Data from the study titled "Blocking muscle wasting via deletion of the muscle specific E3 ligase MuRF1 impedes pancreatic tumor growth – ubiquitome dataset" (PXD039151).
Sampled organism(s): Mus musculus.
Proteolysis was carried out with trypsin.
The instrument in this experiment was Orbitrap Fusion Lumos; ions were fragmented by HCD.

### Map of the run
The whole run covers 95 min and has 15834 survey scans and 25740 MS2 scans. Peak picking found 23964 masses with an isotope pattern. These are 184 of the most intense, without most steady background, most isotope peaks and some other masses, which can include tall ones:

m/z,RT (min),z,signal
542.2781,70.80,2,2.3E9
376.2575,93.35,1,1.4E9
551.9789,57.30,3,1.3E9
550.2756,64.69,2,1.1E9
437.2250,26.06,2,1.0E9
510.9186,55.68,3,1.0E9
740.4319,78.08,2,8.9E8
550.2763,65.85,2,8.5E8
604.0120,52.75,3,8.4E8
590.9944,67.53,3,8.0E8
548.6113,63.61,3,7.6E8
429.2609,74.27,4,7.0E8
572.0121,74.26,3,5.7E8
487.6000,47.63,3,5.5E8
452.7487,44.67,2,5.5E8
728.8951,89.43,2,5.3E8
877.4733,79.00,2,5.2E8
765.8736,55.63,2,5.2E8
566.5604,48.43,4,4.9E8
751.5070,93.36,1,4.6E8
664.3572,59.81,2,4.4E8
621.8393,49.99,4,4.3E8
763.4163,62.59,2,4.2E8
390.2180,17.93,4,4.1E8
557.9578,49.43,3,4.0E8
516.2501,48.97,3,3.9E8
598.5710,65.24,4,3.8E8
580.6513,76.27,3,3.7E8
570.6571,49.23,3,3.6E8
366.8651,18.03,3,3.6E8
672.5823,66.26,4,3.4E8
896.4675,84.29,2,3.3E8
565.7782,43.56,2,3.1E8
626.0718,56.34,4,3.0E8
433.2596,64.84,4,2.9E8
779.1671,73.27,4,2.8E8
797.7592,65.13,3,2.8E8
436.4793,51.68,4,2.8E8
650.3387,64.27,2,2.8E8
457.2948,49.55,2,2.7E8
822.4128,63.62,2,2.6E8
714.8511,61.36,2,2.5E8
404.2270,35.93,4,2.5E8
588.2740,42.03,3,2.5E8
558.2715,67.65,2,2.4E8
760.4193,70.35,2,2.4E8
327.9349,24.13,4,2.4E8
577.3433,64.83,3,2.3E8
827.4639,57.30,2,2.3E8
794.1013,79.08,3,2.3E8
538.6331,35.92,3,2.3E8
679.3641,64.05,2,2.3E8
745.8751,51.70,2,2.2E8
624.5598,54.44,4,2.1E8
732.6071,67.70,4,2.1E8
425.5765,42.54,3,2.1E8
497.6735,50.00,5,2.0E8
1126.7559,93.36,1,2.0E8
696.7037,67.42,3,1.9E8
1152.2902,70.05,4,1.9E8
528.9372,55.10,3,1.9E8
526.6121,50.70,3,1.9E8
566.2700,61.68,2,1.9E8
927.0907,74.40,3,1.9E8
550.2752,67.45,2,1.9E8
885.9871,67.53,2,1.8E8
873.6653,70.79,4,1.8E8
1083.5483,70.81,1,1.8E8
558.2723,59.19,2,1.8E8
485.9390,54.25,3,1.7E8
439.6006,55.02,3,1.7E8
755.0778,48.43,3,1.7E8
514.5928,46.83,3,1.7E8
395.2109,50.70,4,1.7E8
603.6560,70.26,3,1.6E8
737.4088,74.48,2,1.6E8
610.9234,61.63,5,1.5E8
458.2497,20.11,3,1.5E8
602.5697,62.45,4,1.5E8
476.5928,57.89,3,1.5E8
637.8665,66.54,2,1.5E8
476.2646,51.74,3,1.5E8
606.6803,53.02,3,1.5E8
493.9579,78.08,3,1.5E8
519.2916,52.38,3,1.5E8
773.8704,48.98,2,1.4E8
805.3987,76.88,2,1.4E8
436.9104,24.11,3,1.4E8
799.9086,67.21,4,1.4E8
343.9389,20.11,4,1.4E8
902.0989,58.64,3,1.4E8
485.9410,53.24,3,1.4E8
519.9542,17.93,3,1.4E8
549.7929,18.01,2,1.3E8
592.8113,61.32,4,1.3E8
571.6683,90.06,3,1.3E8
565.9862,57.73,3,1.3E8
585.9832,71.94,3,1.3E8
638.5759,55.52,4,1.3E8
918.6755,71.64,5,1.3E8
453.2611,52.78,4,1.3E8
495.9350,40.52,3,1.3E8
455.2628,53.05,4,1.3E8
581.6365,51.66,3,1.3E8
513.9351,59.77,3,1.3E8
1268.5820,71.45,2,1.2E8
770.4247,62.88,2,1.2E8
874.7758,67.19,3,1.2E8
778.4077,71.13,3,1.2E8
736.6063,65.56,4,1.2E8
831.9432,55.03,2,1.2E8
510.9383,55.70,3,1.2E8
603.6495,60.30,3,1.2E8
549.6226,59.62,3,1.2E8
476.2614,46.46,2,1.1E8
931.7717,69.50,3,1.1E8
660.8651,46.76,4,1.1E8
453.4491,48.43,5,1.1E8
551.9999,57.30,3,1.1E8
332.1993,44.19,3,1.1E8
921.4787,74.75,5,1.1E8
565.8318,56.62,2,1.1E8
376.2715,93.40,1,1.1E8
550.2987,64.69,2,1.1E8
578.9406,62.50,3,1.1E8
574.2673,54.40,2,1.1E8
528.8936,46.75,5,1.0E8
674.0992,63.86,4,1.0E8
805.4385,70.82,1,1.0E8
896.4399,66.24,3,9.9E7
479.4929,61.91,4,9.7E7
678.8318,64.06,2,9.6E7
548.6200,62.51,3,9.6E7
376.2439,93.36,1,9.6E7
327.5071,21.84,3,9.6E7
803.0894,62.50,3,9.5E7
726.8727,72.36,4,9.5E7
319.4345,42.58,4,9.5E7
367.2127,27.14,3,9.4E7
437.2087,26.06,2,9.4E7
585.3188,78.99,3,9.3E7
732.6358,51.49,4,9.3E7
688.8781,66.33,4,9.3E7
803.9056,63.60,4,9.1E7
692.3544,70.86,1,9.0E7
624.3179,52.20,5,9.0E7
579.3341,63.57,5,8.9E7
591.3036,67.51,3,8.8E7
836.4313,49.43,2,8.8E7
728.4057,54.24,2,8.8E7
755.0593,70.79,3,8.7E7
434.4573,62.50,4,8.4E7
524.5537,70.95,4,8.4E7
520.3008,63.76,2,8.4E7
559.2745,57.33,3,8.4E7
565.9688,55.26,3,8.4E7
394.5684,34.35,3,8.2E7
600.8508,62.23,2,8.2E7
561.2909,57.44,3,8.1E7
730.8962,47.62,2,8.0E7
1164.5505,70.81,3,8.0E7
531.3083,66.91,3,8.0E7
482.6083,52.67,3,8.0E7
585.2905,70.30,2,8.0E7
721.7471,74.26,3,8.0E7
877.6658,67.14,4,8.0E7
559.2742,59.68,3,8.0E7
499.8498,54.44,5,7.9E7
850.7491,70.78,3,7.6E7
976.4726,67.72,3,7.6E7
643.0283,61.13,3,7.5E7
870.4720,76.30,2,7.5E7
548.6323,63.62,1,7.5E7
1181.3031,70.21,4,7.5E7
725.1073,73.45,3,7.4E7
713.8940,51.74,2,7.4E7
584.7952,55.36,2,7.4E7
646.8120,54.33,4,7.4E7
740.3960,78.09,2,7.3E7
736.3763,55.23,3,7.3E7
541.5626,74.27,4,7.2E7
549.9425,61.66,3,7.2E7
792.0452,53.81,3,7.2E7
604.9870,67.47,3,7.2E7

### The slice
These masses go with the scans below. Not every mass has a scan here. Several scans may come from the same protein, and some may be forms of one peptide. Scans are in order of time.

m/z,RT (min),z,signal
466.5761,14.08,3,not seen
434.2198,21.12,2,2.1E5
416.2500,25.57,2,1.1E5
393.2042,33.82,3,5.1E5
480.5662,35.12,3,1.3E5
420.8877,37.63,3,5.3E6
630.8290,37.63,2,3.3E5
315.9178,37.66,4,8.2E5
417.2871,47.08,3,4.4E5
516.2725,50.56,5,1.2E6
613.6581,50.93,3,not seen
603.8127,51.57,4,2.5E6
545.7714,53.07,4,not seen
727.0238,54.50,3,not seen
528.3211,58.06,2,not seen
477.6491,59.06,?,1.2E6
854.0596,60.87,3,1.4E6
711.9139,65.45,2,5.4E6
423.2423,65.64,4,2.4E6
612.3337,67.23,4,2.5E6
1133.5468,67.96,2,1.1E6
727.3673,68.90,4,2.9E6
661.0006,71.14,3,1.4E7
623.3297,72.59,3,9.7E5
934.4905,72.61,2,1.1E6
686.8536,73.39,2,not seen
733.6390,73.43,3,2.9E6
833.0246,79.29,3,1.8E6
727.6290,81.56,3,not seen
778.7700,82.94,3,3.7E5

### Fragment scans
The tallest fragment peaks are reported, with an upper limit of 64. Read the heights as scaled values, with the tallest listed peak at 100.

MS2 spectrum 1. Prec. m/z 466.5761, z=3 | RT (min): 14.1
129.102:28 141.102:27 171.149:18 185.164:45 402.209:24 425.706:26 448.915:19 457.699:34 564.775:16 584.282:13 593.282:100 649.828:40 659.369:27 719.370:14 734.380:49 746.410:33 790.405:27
Call: VLGSGGHASNK[+114.0429]EK
Probability correct: 80%
Other contenders: VLGSGGHASNKEK[+114.0429] (5%)
Fragment assignments for the first candidate: y5 at 719.37 | y6 +A at 790.41 | y10++ at 564.78 | y11++ +G at 593.28 | y12++ +L at 649.83 | y1-H2O at 129.10 | y11-H2O++ at 584.28 | a2 at 185.16

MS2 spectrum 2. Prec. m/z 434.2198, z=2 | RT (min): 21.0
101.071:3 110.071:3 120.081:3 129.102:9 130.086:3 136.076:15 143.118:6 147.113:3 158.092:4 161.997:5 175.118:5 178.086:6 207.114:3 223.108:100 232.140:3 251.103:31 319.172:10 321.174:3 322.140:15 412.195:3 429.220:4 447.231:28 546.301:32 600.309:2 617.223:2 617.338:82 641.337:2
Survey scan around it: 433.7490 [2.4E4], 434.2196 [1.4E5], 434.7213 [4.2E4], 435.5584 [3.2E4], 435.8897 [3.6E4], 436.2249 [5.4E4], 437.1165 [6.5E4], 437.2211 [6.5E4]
Call: SYAVQSGR
Probability correct: 99%
Fragment assignments: y1 +R at 175.12 | y2 +G at 232.14 | y3 +S at 319.17 | y4 +Q at 447.23 | y5 +V at 546.30 | y6 +A at 617.34 | b2 +SY at 251.10 | b3 +A at 322.14 | y1-NH3 at 158.09 | y4-H2O at 429.22 | y6-NH3 at 600.31 | a2 at 223.11 | Imm-Q at 101.07 | Imm-Y at 136.08

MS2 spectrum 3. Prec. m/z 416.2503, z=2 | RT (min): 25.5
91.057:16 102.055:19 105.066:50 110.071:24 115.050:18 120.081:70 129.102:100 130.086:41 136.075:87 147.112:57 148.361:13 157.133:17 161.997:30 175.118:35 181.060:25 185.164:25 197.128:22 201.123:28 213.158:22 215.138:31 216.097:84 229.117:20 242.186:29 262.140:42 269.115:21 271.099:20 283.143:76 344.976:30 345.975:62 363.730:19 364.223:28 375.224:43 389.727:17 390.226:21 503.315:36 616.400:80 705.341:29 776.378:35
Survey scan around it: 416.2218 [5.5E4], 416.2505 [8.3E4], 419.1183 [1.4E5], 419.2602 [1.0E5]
Call: SQLKIDK
Probability correct: 90%
Fragment assignments: y1 +K at 147.11 | y2 +D at 262.14 | y3 +I at 375.22 | y4 +K at 503.32 | y5 +L at 616.40 | b2 +SQ at 216.10 | y1-H2O at 129.10 | y1-NH3 at 130.09 | y6-H2O++ at 363.73 | y6-NH3++ at 364.22

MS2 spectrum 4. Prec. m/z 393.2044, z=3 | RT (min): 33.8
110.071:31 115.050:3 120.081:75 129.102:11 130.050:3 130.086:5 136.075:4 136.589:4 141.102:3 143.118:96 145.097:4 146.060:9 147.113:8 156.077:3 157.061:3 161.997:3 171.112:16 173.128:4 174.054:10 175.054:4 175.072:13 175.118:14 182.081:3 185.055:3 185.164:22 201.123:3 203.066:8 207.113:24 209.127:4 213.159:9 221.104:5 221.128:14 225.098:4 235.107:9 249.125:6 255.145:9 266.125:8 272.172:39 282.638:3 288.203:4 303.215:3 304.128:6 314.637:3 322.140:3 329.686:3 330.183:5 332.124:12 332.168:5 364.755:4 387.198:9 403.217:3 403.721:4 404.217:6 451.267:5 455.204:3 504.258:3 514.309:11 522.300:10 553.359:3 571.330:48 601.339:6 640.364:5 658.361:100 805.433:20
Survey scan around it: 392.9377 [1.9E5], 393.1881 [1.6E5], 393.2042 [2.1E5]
Call: GLDSFSGK[+114.0429]PR
Probability correct: 99%
Fragment assignments: y1 +R at 175.12 | y2 +P at 272.17 | y2++ at 136.59 | y3 +K[+114.0429] at 514.31 | y4 +G at 571.33 | y5 +S at 658.36 | y5++ at 329.69 | y6 +F at 805.43 | y6++ at 403.22 | b2 +GL at 171.11 | y2-NH3 at 255.15 | a2 at 143.12 | precursor-H2O+++ at 387.20 | internal DS-CO at 175.07 | internal DS-H2O at 185.06 | internal DS at 203.07 | internal SF-CO at 207.11 | internal SF at 235.11 | internal SFS-H2O at 304.13 | internal SFS at 322.14 | Imm-F at 120.08

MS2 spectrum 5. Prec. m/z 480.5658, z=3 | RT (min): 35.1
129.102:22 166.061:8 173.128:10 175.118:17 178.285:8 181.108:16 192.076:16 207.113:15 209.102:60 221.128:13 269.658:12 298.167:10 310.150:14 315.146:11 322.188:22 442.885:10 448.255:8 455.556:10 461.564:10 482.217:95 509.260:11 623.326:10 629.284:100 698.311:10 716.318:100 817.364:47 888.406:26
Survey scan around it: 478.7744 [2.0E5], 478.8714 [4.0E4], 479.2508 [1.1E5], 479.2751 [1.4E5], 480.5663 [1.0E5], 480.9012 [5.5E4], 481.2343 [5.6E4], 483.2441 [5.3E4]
Call: AHTK[+114.0429]ATSFC[+57.0215]FR
Probability correct: 99%
Fragment assignments: y1 +R at 175.12 | y2 +F at 322.19 | y3 +C[+57.0215] at 482.22 | y4 +F at 629.28 | y4++ at 315.15 | y5 +S at 716.32 | y6 +T at 817.36 | y7 +A at 888.41 | b2 +AH at 209.10 | b3 +T at 310.15 | b5 +K[+114.0429]A at 623.33 | y5-H2O at 698.31 | a2 at 181.11

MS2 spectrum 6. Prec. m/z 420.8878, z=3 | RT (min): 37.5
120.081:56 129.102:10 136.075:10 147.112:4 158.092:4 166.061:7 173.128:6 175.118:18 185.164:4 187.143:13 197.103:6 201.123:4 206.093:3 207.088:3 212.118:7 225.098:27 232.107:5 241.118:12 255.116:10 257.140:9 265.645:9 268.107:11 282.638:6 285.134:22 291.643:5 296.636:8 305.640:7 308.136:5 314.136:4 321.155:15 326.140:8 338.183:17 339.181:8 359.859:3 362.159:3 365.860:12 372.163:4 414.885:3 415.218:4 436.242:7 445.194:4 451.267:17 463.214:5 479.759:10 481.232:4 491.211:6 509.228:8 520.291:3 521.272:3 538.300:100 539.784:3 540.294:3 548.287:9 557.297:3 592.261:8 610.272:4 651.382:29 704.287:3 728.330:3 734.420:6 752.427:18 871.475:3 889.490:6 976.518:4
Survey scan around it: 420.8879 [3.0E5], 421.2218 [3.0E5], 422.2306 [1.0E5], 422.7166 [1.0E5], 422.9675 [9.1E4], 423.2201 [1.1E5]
Call: FHSHTLSLYR
Probability correct: 99%
Fragment assignments: y1 +R at 175.12 | y2 +Y at 338.18 | y3 +L at 451.27 | y4 +S at 538.30 | y5 +L at 651.38 | y6 +T at 752.43 | y7 +H at 889.49 | y8 +S at 976.52 | y9++ +H at 557.30 | b2 +FH at 285.13 | b3 +S at 372.16 | b4 +H at 509.23 | b4++ at 255.12 | b5 +T at 610.27 | b5++ at 305.64 | y1-NH3 at 158.09 | y2-NH3 at 321.16 | y4-H2O at 520.29 | y4-NH3 at 521.27 | y6-H2O at 734.42 | y7-H2O at 871.48 | y7-H2O++ at 436.24 | y8-H2O++ at 479.76 | y9-H2O++ at 548.29 | b4-H2O at 491.21 | b5-H2O at 592.26 | b5-H2O++ at 296.64 | a2 at 257.14 | a4 at 481.23 | precursor-H2O+++ at 414.89 | precursor-NH3+++ at 415.22 | internal LS-CO at 173.13 | internal HS-CO at 197.10 | internal LS at 201.12 | internal HS-H2O at 207.09 | internal HS at 225.10 | internal HSH at 362.16 | Imm-F at 120.08 | Imm-Y at 136.08

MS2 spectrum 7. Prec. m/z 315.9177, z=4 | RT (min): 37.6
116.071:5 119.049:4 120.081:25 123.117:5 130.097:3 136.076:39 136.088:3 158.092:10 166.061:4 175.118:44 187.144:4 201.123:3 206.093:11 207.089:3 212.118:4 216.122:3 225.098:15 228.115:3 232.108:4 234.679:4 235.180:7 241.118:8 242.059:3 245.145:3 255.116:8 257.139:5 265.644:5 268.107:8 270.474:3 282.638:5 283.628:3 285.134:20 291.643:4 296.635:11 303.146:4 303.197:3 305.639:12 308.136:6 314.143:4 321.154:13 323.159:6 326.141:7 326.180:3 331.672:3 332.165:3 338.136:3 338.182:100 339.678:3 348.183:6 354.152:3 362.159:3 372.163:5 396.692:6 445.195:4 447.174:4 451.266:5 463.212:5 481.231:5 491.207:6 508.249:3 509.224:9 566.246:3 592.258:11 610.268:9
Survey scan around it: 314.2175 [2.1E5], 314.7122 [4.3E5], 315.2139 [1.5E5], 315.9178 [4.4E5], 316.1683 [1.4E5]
Same neutral mass as scan 6, in a different charge state and at about the same time. The peaks in common include scan 6's b3, b4, b4++, b5, b5++, y1, y2 and y3.
Call: FHSHTLSLYR
Probability correct: 99%
Fragment assignments: y1 +R at 175.12 | y2 +Y at 338.18 | y3 +L at 451.27 | y8+++ at 326.18 | b2 +FH at 285.13 | b3 +S at 372.16 | b4 +H at 509.22 | b4++ at 255.12 | b5 +T at 610.27 | b5++ at 305.64 | y1-NH3 at 158.09 | y2-NH3 at 321.15 | b3-H2O at 354.15 | b5-H2O at 592.26 | b5-H2O++ at 296.64 | b7-H2O++ at 396.69 | a2 at 257.14 | a4 at 481.23 | internal LS at 201.12 | internal HS-H2O at 207.09 | internal HS at 225.10 | internal HSH at 362.16 | Imm-F at 120.08 | Imm-Y at 136.08

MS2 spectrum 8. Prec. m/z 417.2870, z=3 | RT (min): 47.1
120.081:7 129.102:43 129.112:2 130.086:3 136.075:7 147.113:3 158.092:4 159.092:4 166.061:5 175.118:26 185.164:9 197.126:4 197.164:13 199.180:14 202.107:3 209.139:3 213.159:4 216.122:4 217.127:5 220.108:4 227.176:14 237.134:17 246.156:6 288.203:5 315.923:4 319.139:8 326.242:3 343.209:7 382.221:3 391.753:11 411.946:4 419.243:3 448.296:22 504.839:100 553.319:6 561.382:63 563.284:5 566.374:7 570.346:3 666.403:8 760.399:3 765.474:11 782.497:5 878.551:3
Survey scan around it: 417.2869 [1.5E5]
Call: KILIVIARPAR
Probability correct: 99%
Fragment assignments: y1 +R at 175.12 | y2 +A at 246.16 | y3 +P at 343.21 | y5 +AR at 570.35 | y7 +VI at 782.50 | y7++ at 391.75 | y8++ +I at 448.30 | y9++ +L at 504.84 | y10++ +I at 561.38 | y1-NH3 at 158.09 | y5-NH3 at 553.32 | y6-NH3 at 666.40 | y7-NH3 at 765.47 | y8-NH3 at 878.55 | internal IV-CO at 185.16 | internal IL-CO at 199.18 | internal IV at 213.16 | internal IL at 227.18 | internal LIV at 326.24 | Imm-R at 129.11

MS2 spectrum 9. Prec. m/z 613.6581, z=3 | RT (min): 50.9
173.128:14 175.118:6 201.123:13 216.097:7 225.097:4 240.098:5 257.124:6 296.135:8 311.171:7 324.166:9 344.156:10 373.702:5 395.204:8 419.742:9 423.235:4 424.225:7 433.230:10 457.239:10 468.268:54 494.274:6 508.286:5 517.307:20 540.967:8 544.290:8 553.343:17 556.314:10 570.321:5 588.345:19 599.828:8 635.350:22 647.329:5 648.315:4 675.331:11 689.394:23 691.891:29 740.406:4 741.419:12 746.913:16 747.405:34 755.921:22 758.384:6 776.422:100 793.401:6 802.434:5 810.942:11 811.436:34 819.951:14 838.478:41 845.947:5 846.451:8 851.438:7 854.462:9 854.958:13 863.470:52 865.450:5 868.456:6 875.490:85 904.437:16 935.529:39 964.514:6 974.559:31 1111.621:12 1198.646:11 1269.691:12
Call: K[+114.0429]VAMMTQPPSTPALPR
Probability correct: 90%
Fragment assignments: y1 +R at 175.12 | y5 at 553.34 | y7 +ST at 741.42 | y8 +P at 838.48 | y8++ at 419.74 | y9 +P at 935.53 | y9++ at 468.27 | b4 at 544.29 | b5 +M at 675.33 | b7 +TQ at 904.44
Probably co-isolated: LSQQIASHVVSTATQLR [z=3] - b2 at 201.12 | b4 at 457.24 | y4 at 517.31 | b5 at 570.32 | y5 at 588.35 | y6 at 689.39 | y7 at 776.42 | b8 at 865.45 | y8 at 875.49 | b9 at 964.51 | y9 at 974.56 | y10 at 1111.62 | y11 at 1198.65 | y12 at 1269.69

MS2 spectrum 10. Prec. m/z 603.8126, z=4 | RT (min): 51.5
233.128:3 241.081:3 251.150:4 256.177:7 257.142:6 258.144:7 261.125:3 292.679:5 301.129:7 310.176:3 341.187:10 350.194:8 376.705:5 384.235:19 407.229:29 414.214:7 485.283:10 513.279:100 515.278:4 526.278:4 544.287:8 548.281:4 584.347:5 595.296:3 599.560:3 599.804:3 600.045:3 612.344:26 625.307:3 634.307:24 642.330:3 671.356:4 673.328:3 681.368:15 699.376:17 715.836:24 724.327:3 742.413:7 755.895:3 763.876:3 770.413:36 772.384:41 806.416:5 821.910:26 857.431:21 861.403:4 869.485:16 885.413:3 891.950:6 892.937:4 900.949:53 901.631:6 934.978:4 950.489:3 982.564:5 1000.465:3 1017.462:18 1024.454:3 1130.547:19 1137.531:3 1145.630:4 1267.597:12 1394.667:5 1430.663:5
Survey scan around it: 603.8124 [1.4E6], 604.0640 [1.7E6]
Call: RVQEVSAVLYHLDQTEHPYK
Probability correct: 99%
Fragment assignments: y2 +YK at 310.18 | y3 +P at 407.23 | y4 +H at 544.29 | y5 +E at 673.33 | y8 +DQT at 1017.46 | y9 +L at 1130.55 | y10 +H at 1267.60 | y10++ at 634.31 | y11 +Y at 1430.66 | y11++ at 715.84 | y12++ +L at 772.38 | y13++ +V at 821.91 | y13+++ at 548.28 | y14++ +A at 857.43 | y15++ +S at 900.95 | y16++ +V at 950.49 | b2 +RV at 256.18 | b3 +Q at 384.24 | b4 +E at 513.28 | b4++ at 257.14 | b5 +V at 612.34 | b6 +S at 699.38 | b6++ at 350.19 | b7 +A at 770.41 | b8 +V at 869.49 | b9 +L at 982.56 | b10 +Y at 1145.63 | b13++ +HLD at 755.90 | b16++ +QTE at 934.98 | y4-H2O at 526.28 | y7-NH3 at 885.41 | y10-H2O++ at 625.31 | y12-NH3++ at 763.88 | y15-H2O++ at 891.95 | b6-H2O at 681.37 | b6-H2O++ at 341.19 | b7-H2O++ at 376.71 | a4 at 485.28 | a5 at 584.35 | precursor-NH3++++ at 599.56 | internal PY-CO at 233.13 | internal HL at 251.15 | internal VSA at 258.14 | internal PY at 261.13 | internal YH at 301.13 | internal LYH at 414.21

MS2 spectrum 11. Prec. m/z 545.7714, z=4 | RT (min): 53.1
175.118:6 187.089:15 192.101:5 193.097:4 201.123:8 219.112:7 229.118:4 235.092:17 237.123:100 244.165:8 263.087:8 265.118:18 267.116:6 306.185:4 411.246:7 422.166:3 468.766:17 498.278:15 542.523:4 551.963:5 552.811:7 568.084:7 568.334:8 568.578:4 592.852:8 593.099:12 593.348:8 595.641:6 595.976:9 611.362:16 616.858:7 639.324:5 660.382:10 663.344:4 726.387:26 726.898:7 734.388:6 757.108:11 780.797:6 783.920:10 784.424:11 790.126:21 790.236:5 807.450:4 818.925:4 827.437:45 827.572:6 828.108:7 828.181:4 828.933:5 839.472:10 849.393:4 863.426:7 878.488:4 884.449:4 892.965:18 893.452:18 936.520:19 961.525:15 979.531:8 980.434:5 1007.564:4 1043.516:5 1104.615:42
Call: TYMMSNGYKPAPLDLSHVR
Probability correct: 99%
Fragment assignments: y1 +R at 175.12 | y3 +HV at 411.25 | y4 +S at 498.28 | y5 +L at 611.36 | y5++ at 306.19 | y6 +D at 726.39 | y7 +L at 839.47 | y8 +P at 936.52 | y8++ at 468.77 | y9 +A at 1007.56 | y10 +P at 1104.62 | y10++ at 552.81 | y11++ +K at 616.86 | y13++ +GY at 726.90 | y14++ +N at 783.92 | y15++ +S at 827.44 | y15+++ at 551.96 | y16++ +M at 892.97 | y16+++ at 595.64 | y17+++ +M at 639.32 | b2 +TY at 265.12 | y5-H2O at 593.35 | y15-NH3++ at 818.93 | y16-NH3++ at 884.45 | a2 at 237.12 | internal LS at 201.12 | internal LD at 229.12 | internal MM-CO at 235.09 | internal MM at 263.09 | internal SNGY at 422.17 | internal PLDLSH at 663.34 | y16+++ isotope at 595.98 | y14++ isotope at 784.42

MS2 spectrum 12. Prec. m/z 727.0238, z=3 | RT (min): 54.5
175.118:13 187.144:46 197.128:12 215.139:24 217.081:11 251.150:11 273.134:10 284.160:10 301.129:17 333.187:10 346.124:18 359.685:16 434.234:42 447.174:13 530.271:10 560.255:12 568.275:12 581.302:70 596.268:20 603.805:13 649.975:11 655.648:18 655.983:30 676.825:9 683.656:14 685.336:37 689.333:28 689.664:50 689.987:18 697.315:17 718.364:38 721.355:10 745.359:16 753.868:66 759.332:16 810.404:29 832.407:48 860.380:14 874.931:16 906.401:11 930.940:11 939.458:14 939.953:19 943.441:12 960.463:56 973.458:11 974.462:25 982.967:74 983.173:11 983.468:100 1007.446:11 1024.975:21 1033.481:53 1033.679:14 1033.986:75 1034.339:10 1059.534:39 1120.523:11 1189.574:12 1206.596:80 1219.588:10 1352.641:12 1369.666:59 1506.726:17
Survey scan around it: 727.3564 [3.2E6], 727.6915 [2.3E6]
Call: ITSEELHYFVQNHFTSAR
Probability correct: 99%
Fragment assignments: y1 +R at 175.12 | y3 +SA at 333.19 | y4 +T at 434.23 | y5 +F at 581.30 | y6 +H at 718.36 | y6++ at 359.69 | y7 +N at 832.41 | y8 +Q at 960.46 | y9 +V at 1059.53 | y9++ at 530.27 | y10 +F at 1206.60 | y10++ at 603.81 | y11 +Y at 1369.67 | y11++ at 685.34 | y12 +H at 1506.73 | y12++ at 753.87 | y14++ +EL at 874.93 | y15++ +E at 939.46 | y16++ +S at 982.97 | y16+++ at 655.65 | y17++ +T at 1033.48 | y17+++ at 689.33 | b2 +IT at 215.14 | b5 +SEE at 560.26 | b7 +LH at 810.40 | b8 +Y at 973.46 | b9 +F at 1120.52 | b10 +V at 1219.59 | y8-NH3 at 943.44 | y10-NH3 at 1189.57 | y11-NH3 at 1352.64 | y11-NH3++ at 676.83 | y12-NH3++ at 745.36 | y15-NH3++ at 930.94 | y16-NH3++ at 974.46 | y17-NH3++ at 1024.98 | b2-H2O at 197.13 | b3-H2O at 284.16 | a2 at 187.14 | precursor-NH3+++ at 721.36 | internal SE at 217.08 | internal LH at 251.15 | internal HY-CO at 273.13 | internal HY at 301.13 | internal SEE at 346.12 | internal TSEE at 447.17 | y16+++ isotope at 655.98 | y17+++ isotope at 689.66 | y15++ isotope at 939.95 | y16++ isotope at 983.47 | y17++ isotope at 1033.99

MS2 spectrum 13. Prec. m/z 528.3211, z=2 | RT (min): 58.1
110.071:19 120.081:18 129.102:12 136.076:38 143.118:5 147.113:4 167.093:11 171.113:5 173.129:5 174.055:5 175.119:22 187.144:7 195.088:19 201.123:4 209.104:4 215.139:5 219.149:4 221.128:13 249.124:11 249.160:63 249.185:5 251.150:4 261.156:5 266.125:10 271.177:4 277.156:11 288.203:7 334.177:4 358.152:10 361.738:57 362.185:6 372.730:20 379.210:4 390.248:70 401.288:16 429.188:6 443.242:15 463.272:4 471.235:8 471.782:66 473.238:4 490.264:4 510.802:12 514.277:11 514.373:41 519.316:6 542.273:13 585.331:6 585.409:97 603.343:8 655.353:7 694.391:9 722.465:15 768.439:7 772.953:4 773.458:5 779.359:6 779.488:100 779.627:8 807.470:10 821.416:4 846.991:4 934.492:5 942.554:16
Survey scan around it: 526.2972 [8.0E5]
Call: LYGHAILLR
Probability correct: 99%
Fragment assignments: y1 +R at 175.12 | y2 +L at 288.20 | y3 +L at 401.29 | y4 +I at 514.37 | y5 +A at 585.41 | y6 +H at 722.47 | y6++ at 361.74 | y7 +G at 779.49 | y7++ at 390.25 | y8 +Y at 942.55 | y8++ at 471.78 | b2 +LY at 277.16 | b3 +G at 334.18 | b4 +H at 471.24 | b5 +A at 542.27 | b6 +I at 655.35 | b7 +L at 768.44 | y2-NH3 at 271.18 | y8-NH3++ at 463.27 | a2 at 249.16 | a4 at 443.24 | a5 at 514.28 | precursor-H2O++ at 519.32 | internal GH-CO at 167.09 | internal GH at 195.09 | internal HA at 209.10 | internal GHA at 266.13 | internal YGH at 358.15 | internal GHAI at 379.21 | internal YGHA at 429.19 | Imm-H at 110.07 | Imm-Y at 136.08

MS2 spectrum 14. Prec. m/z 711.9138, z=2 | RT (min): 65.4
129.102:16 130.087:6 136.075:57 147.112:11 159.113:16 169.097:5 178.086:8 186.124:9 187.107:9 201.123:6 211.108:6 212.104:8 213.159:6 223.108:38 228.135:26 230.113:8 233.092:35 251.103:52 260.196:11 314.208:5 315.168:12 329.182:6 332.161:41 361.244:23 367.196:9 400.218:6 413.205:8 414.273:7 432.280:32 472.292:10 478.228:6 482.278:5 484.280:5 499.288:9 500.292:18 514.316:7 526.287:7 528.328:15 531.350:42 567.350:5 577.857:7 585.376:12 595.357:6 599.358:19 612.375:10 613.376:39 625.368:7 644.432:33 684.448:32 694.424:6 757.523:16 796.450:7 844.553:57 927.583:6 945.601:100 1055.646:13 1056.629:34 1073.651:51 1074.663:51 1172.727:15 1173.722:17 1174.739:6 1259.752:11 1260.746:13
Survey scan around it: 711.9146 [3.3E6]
Call: YSVQTSLIVATLK
Probability correct: 99%
Fragment assignments: y1 +K at 147.11 | y2 +L at 260.20 | y3 +T at 361.24 | y4 +A at 432.28 | y5 +V at 531.35 | y6 +I at 644.43 | y7 +L at 757.52 | y8 +S at 844.55 | y9 +T at 945.60 | y10 +Q at 1073.65 | y11 +V at 1172.73 | y12 +S at 1259.75 | b2 +YS at 251.10 | b4 +VQ at 478.23 | y1-H2O at 129.10 | y1-NH3 at 130.09 | y4-H2O at 414.27 | y5-NH3 at 514.32 | y6-NH3++ at 314.21 | y9-H2O at 927.58 | y10-H2O at 1055.65 | y10-NH3 at 1056.63 | y10-H2O++ at 528.33 | y11-H2O++ at 577.86 | b2-H2O at 233.09 | b3-H2O at 332.16 | a2 at 223.11 | internal SV-CO at 159.11 | internal SV-H2O at 169.10 | internal SV at 187.11 | internal SL at 201.12 | internal QT-H2O at 212.10 | internal IV at 213.16 | internal VQ at 228.14 | internal QT at 230.11 | internal SVQ at 315.17 | internal VQT at 329.18 | Imm-Y at 136.08 | y10 isotope at 1074.66 | y11 isotope at 1173.72 | y12 isotope at 1260.75

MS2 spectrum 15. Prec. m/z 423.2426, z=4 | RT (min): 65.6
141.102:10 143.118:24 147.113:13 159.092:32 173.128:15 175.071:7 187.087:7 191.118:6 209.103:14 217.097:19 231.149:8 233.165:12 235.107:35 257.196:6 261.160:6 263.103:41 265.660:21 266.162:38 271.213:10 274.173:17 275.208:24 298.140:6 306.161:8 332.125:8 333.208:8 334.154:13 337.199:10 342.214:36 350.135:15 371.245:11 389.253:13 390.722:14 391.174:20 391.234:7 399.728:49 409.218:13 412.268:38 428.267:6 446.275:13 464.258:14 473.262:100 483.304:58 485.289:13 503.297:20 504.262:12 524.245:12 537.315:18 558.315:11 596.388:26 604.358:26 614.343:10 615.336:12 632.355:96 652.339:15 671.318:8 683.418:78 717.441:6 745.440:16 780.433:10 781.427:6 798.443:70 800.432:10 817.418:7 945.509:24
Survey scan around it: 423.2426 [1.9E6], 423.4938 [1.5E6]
Call: KLFWGIFDSLAHKK
Probability correct: 99%
Fragment assignments: y1 +K at 147.11 | y2 +K at 275.21 | y3 +H at 412.27 | y4 +A at 483.30 | y5 +L at 596.39 | y6 +S at 683.42 | y6++ at 342.21 | y7 +D at 798.44 | y7++ at 399.73 | y8 +F at 945.51 | y8++ at 473.26 | y10++ +GI at 558.32 | y13++ +LFW at 781.43 | b3 +KLF at 389.25 | b5 +WG at 632.36 | b6 +I at 745.44 | b8++ +FD at 504.26 | y2-H2O at 257.20 | y6-H2O++ at 333.21 | y7-H2O at 780.43 | y7-H2O++ at 390.72 | y8-H2O++ at 464.26 | b3-H2O at 371.25 | b5-H2O at 614.34 | b5-NH3 at 615.34 | a5 at 604.36 | a6 at 717.44 | internal AH at 209.10 | internal LF-CO at 233.17 | internal FD-CO at 235.11 | internal LF at 261.16 | internal FD at 263.10 | internal HK at 266.16 | internal FW-CO at 306.16 | internal FDS-H2O at 332.13 | internal FW at 334.15 | internal AHK at 337.20 | internal FDS at 350.14 | internal FWG at 391.17 | internal SLAH at 409.22 | Imm-W at 159.09

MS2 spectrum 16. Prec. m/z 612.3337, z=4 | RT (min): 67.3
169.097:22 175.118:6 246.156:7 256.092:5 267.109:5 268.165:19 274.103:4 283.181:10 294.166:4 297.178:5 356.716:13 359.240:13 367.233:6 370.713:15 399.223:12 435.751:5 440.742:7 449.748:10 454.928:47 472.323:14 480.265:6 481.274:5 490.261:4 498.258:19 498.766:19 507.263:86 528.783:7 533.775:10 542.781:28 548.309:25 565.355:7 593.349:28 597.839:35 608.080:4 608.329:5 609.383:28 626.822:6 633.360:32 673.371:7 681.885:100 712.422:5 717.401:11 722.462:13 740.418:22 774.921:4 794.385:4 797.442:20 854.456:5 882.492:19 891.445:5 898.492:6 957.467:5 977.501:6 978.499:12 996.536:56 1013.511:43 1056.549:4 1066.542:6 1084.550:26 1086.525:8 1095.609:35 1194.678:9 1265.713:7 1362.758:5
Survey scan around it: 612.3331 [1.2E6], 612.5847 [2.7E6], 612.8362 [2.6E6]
Call: HRVSLFGTDAPAVVNC[+57.0215]LHILAR
Probability correct: 99%
Fragment assignments: y1 +R at 175.12 | y2 +A at 246.16 | y3 +L at 359.24 | y4 +I at 472.32 | y5 +H at 609.38 | y6 +L at 722.46 | y7 +C[+57.0215] at 882.49 | y8 +N at 996.54 | y8++ at 498.77 | y9 +V at 1095.61 | y9++ at 548.31 | y10 +V at 1194.68 | y10++ at 597.84 | y11 +A at 1265.71 | y11++ at 633.36 | y12 +P at 1362.76 | y12++ at 681.89 | y12+++ at 454.93 | y13++ +A at 717.40 | y14++ +D at 774.92 | b2 +HR at 294.17 | b4 +VS at 480.27 | b5 +L at 593.35 | b5++ at 297.18 | b6 +F at 740.42 | b6++ at 370.71 | b7 +G at 797.44 | b7++ at 399.22 | b8 +T at 898.49 | b8++ at 449.75 | b9 +D at 1013.51 | b9++ at 507.26 | b10 +A at 1084.55 | b10++ at 542.78 | b12++ +PA at 626.82 | y8-NH3++ at 490.26 | y12-NH3++ at 673.37 | b8-H2O++ at 440.74 | b9-H2O++ at 498.26 | b10-H2O at 1066.54 | b10-H2O++ at 533.78 | a5 at 565.36 | a6 at 712.42 | a10 at 1056.55 | precursor-NH3++++ at 608.08 | internal AP at 169.10 | internal GTD-H2O at 256.09 | internal PAV at 268.17 | internal GTD at 274.10 | internal PAVV at 367.23 | internal PAVVN at 481.27 | precursor-NH3++++ isotope at 608.33

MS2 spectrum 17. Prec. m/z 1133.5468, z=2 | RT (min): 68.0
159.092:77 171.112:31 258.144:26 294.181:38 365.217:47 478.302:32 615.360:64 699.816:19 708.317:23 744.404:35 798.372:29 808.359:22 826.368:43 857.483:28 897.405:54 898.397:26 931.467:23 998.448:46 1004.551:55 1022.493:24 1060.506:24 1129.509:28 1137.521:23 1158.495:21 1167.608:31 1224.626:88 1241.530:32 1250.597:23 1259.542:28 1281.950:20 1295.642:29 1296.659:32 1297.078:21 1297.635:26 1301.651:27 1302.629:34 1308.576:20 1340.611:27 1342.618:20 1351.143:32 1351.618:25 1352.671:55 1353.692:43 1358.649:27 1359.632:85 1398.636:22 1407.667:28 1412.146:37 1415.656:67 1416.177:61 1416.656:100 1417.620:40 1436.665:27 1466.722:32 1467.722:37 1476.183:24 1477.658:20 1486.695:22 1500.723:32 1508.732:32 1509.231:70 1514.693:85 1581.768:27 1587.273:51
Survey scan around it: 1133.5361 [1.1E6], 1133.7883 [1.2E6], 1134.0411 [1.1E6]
Call: no peptide assigned

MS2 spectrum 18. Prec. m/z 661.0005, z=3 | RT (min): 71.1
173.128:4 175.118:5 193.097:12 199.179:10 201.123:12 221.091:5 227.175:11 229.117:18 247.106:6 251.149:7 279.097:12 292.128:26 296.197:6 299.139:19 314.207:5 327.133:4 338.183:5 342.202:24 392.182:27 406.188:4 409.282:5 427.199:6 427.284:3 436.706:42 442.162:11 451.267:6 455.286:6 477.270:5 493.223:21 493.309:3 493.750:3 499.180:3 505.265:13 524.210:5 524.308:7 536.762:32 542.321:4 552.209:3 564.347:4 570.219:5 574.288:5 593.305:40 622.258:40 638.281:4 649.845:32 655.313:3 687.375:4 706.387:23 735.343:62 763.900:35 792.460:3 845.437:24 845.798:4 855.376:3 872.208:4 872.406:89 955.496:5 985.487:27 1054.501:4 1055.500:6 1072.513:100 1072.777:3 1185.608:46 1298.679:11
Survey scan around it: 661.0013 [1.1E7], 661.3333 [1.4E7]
Call: AGYYDLLISIHLESAC[+57.0215]R
Probability correct: 99%
Fragment assignments: y1 +R at 175.12 | y3 +AC[+57.0215] at 406.19 | y4 +S at 493.22 | y5 +E at 622.26 | y6 +L at 735.34 | y7 +H at 872.41 | y7++ at 436.71 | y8 +I at 985.49 | y9 +S at 1072.51 | y9++ at 536.76 | y10 +I at 1185.61 | y10++ at 593.31 | y11 +L at 1298.68 | y11++ at 649.85 | y12++ +L at 706.39 | y13++ +D at 763.90 | y14++ +Y at 845.44 | b3 +AGY at 292.13 | b5 +YD at 570.22 | y7-NH3 at 855.38 | y9-H2O at 1054.50 | y9-NH3 at 1055.50 | b5-H2O at 552.21 | precursor-NH3+++ at 655.31 | internal IS-CO at 173.13 | internal GY-CO at 193.10 | internal LL-CO at 199.18 | internal IS at 201.12 | internal GY at 221.09 | internal LL at 227.18 | internal DL at 229.12 | internal IH at 251.15 | internal YD at 279.10 | internal LIS-H2O at 296.20 | internal YY-CO at 299.14 | internal LIS at 314.21 | internal YY at 327.13 | internal SIH at 338.18 | internal DLL at 342.20 | internal YDL at 392.18 | internal YYD at 442.16 | internal ISIH at 451.27 | internal DLLI at 455.29 | internal GYYD at 499.18 | internal YDLL at 505.27

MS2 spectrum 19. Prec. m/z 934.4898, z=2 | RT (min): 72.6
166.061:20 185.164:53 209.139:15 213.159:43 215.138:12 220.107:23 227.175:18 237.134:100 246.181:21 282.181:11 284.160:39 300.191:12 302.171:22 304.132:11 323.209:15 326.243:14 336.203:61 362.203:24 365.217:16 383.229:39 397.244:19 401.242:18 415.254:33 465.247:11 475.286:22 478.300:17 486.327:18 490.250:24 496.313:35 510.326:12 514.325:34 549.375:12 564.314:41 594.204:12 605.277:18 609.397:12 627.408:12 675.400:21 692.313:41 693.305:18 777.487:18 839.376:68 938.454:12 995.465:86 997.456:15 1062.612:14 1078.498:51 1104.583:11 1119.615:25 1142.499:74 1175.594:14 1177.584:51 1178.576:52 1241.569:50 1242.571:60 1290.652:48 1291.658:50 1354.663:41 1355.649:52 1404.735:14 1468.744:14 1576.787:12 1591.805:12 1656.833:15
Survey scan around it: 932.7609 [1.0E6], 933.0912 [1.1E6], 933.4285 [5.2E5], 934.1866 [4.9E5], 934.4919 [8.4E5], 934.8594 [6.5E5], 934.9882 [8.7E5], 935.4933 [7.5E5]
Call: LVSTLLVM[+15.9949]GVFSDEDVK
Probability correct: 99%
Fragment assignments: y2 +VK at 246.18 | y4 +ED at 490.25 | y5 +D at 605.28 | y6 +S at 692.31 | y7 +F at 839.38 | y8 +V at 938.45 | y9 +G at 995.47 | y10 +M[+15.9949] at 1142.50 | y11 +V at 1241.57 | y12 +L at 1354.66 | b2 +LV at 213.16 | b3 +S at 300.19 | b4 +T at 401.24 | b5 +L at 514.33 | b6 +L at 627.41 | y10-CH4SO at 1078.50 | y12-CH4SO at 1290.65 | b3-H2O at 282.18 | b4-H2O at 383.23 | b5-H2O at 496.31 | b6-H2O at 609.40 | a2 at 185.16 | a5 at 486.33 | internal STL-H2O at 284.16 | internal STL at 302.17 | internal VM[+15.9949]G at 304.13 | internal LLV at 326.24 | internal STLL at 415.25 | y11 isotope at 1242.57 | y12-CH4SO isotope at 1291.66

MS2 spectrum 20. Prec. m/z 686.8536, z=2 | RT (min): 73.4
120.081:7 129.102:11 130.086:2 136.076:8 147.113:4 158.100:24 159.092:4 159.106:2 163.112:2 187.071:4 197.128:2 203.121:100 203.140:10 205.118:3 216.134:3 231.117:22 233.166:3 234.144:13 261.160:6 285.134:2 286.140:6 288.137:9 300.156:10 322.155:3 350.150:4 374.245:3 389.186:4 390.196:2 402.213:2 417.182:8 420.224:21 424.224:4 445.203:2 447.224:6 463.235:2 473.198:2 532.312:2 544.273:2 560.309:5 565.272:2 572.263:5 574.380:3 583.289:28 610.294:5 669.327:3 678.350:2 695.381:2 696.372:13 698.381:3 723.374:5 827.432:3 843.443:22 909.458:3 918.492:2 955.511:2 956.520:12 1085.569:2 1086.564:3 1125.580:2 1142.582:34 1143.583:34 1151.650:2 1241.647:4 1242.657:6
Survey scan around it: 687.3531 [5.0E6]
Call: MVGEIFIYWSK
Probability correct: 99%
Fragment assignments: y1 +K at 147.11 | y2 +S at 234.14 | y3 +W at 420.22 | y4 +Y at 583.29 | y5 +I at 696.37 | y6 +F at 843.44 | y7 +I at 956.52 | y8 +E at 1085.57 | y9 +G at 1142.58 | y10 +V at 1241.65 | b2 +MV at 231.12 | b3 +G at 288.14 | b4 +E at 417.18 | y1-H2O at 129.10 | y1-NH3 at 130.09 | y2-H2O at 216.13 | y3-H2O at 402.21 | y4-H2O at 565.27 | a2 at 203.12 | a4 at 389.19 | internal GE at 187.07 | internal IF-CO at 233.17 | internal IF at 261.16 | internal VGE at 286.14 | internal GEI at 300.16 | internal YW-CO at 322.16 | internal YW at 350.15 | internal IFI at 374.25 | internal FIY at 424.22 | internal GEIF at 447.22 | internal IYW at 463.24 | Imm-F at 120.08 | Imm-Y at 136.08 | Imm-W at 159.09 | y8 isotope at 1086.56 | y9 isotope at 1143.58 | y10 isotope at 1242.66

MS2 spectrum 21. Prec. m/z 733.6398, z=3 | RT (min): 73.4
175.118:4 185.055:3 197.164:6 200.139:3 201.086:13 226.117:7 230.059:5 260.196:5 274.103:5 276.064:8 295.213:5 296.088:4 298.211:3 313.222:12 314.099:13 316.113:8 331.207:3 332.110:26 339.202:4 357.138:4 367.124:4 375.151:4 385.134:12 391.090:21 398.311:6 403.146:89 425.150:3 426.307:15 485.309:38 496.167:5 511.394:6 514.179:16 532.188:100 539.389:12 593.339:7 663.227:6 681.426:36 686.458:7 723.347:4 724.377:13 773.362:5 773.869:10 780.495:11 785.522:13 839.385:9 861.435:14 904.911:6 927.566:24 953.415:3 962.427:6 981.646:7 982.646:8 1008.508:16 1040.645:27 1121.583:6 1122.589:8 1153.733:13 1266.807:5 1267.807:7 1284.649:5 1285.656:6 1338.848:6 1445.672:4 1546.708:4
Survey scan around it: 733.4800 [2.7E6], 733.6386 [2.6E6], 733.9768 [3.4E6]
Call: C[+57.0215]DDMMTC[+57.0215]YLFHMYVGVR at M+1
Probability correct: 90%
Fragment assignments: y1 +R at 175.12 | y3 +GV at 331.21 | y5 +YV at 593.34 | y6 +M at 724.38 | y7 +H at 861.44 | y8 +F at 1008.51 | y9 +L at 1121.58 | y10 +Y at 1284.65 | y12++ +TC[+57.0215] at 773.36 | b2 +C[+57.0215]D at 276.06 | b3 +D at 391.09 | y15-NH3++ at 953.42 | y12++ isotope at 773.87 | y9 isotope at 1122.59 | y10 isotope at 1285.66

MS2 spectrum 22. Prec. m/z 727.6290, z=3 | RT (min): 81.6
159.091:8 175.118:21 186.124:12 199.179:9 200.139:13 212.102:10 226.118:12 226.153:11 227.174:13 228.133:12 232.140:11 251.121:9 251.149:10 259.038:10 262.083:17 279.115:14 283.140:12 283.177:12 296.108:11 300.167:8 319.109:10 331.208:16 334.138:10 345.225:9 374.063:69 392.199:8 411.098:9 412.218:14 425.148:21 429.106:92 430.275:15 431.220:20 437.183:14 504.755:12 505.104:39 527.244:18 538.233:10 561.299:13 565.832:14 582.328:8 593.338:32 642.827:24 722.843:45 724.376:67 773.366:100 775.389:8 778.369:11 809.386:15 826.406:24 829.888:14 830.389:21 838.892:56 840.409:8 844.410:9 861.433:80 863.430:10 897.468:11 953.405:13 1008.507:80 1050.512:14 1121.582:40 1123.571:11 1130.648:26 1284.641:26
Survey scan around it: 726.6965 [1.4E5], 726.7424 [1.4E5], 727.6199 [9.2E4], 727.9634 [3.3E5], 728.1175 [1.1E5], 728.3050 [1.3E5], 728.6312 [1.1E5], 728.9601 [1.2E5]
Call: C[+39.9949]DDMMTC[+57.0215]YLFHMYVGVR
Probability correct: 75%
Fragment assignments: y1 +R at 175.12 | y3 +GV at 331.21 | y4 +V at 430.28 | y5 +Y at 593.34 | y6 +M at 724.38 | y7 +H at 861.43 | y7++ at 431.22 | y8 +F at 1008.51 | y8++ at 504.76 | y9 +L at 1121.58 | y9++ at 561.30 | y10 +Y at 1284.64 | y10++ at 642.83 | y11++ +C[+57.0215] at 722.84 | y12++ +T at 773.37 | y13++ +M at 838.89 | b2 +C[+39.9949]D at 259.04 | b3 +D at 374.06 | b4 +M at 505.10 | y7-NH3 at 844.41 | y13-H2O++ at 829.89 | y15-NH3++ at 953.41 | internal TC[+57.0215] at 262.08 | internal TC[+57.0215]Y at 425.15 | internal C[+57.0215]YL at 437.18 | internal TC[+57.0215]YL at 538.23 | y13-H2O++ isotope at 830.39

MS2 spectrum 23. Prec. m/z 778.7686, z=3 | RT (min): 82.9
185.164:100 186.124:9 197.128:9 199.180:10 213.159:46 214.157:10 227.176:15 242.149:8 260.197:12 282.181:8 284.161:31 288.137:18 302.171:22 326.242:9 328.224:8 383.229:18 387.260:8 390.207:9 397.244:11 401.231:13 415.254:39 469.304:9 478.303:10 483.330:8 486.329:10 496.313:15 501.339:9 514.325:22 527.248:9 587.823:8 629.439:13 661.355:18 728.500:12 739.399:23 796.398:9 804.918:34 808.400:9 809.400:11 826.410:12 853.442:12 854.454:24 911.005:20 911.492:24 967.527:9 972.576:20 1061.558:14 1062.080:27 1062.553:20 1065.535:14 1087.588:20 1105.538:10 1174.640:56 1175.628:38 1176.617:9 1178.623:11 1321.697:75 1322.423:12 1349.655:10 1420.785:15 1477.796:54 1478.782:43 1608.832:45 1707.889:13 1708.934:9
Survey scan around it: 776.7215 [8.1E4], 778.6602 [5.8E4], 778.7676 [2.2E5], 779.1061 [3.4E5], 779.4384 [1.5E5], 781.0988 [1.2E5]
Against scan 19, the neutral mass is about 466.32 Da heavier. The peaks in common include that scan's b2 and b5. Moved by the same mass: that scan's y10 to 1608.83 (y14 here), y11 to 1707.89 (y15 here).
Call: LVSTLLVMGVFSDEDVKQILK
Probability correct: 99%
Fragment assignments: y2 +LK at 260.20 | y4 +QI at 501.34 | y5 +K at 629.44 | y6 +V at 728.50 | y8 +ED at 972.58 | y9 +D at 1087.59 | y10 +S at 1174.64 | y10++ at 587.82 | y11 +F at 1321.70 | y11++ at 661.36 | y12 +V at 1420.79 | y13 +G at 1477.80 | y13++ at 739.40 | y14 +M at 1608.83 | y14++ at 804.92 | y15 +V at 1707.89 | y15++ at 854.45 | y16++ +L at 911.01 | y17++ +L at 967.53 | y19++ +ST at 1061.56 | b2 +LV at 213.16 | b5 +STL at 514.33 | y4-H2O at 483.33 | y14-NH3++ at 796.40 | b3-H2O at 282.18 | b4-H2O at 383.23 | b5-H2O at 496.31 | a2 at 185.16 | a5 at 486.33 | internal LL-CO at 199.18 | internal QI-CO at 214.16 | internal LL at 227.18 | internal QI at 242.15 | internal STL-H2O at 284.16 | internal VMG at 288.14 | internal STL at 302.17 | internal LLV at 326.24 | internal TLL at 328.22 | internal STLL at 415.25

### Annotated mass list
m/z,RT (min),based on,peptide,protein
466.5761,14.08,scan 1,VLGSGGHASNK[+114.0429]EK (site uncertain),Ryr1
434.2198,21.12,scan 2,SYAVQSGR,Ryr1
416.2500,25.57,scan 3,SQLKIDK,Uqcrc2
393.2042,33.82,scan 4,GLDSFSGK[+114.0429]PR,Ryr1
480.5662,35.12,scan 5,AHTK[+114.0429]ATSFC[+57.0215]FR,Ryr1
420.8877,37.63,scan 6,FHSHTLSLYR,Ryr1
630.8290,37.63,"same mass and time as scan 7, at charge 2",FHSHTLSLYR,Ryr1
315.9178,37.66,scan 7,FHSHTLSLYR,Ryr1
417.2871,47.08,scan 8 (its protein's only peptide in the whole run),KILIVIARPAR,Mast4 (rests on one peptide)
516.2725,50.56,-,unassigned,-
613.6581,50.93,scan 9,K[+114.0429]VAMMTQPPSTPALPR,Ryr1
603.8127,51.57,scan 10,RVQEVSAVLYHLDQTEHPYK,Ryr1
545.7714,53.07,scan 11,TYMMSNGYKPAPLDLSHVR,Ryr1
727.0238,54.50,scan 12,ITSEELHYFVQNHFTSAR,Uqcrc2
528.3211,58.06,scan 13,LYGHAILLR,Ryr1 (or a close relative)
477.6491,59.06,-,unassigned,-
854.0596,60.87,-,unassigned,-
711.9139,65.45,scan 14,YSVQTSLIVATLK,Ryr1
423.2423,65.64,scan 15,KLFWGIFDSLAHKK,Ryr1
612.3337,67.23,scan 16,HRVSLFGTDAPAVVNC[+57.0215]LHILAR,Ryr1
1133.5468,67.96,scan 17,unassigned,-
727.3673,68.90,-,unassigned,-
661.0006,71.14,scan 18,AGYYDLLISIHLESAC[+57.0215]R,Ryr1
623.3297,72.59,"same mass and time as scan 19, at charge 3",LVSTLLVM[+15.9949]GVFSDEDVK,Ryr1
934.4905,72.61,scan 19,LVSTLLVM[+15.9949]GVFSDEDVK,Ryr1
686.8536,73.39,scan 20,MVGEIFIYWSK,Ryr1
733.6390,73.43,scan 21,C[+57.0215]DDMMTC[+57.0215]YLFHMYVGVR at M+1,Ryr1 (or a close relative)
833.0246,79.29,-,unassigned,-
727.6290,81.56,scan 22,C[+39.9949]DDMMTC[+57.0215]YLFHMYVGVR (uncertain),"Ryr1 (or a close relative), if the peptide is right"
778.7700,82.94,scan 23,LVSTLLVMGVFSDEDVKQILK,Ryr1

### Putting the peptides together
- Scans 1, 2, 4, 5, 6, 7, 9, 10, 11, 13, 14, 15, 16, 18, 19, 20, 21 and 23: 17 peptides of Ryanodine receptor 1 (Ryr1, E9PZQ0). These scans cover residues 103-111, 308-318, 418-427, 959-977, 1081-1088, 1396-1411, 1663-1672, 1710-1726, 1846-1866, 2678-2691, 3025-3037, 3053-3074, 3438-3448, 3504-3516, 3596-3615 and 4874-4890 of its 5035 residues. 2 of the peptides could also come from a close relative. Scan 22 may belong here too.
- Scans 3 and 12: 2 peptides of Cytochrome b-c1 complex subunit 2, mitochondrial (Uqcrc2, Q9DB77). These scans cover residues 156-162 and 200-217 of its 453 residues.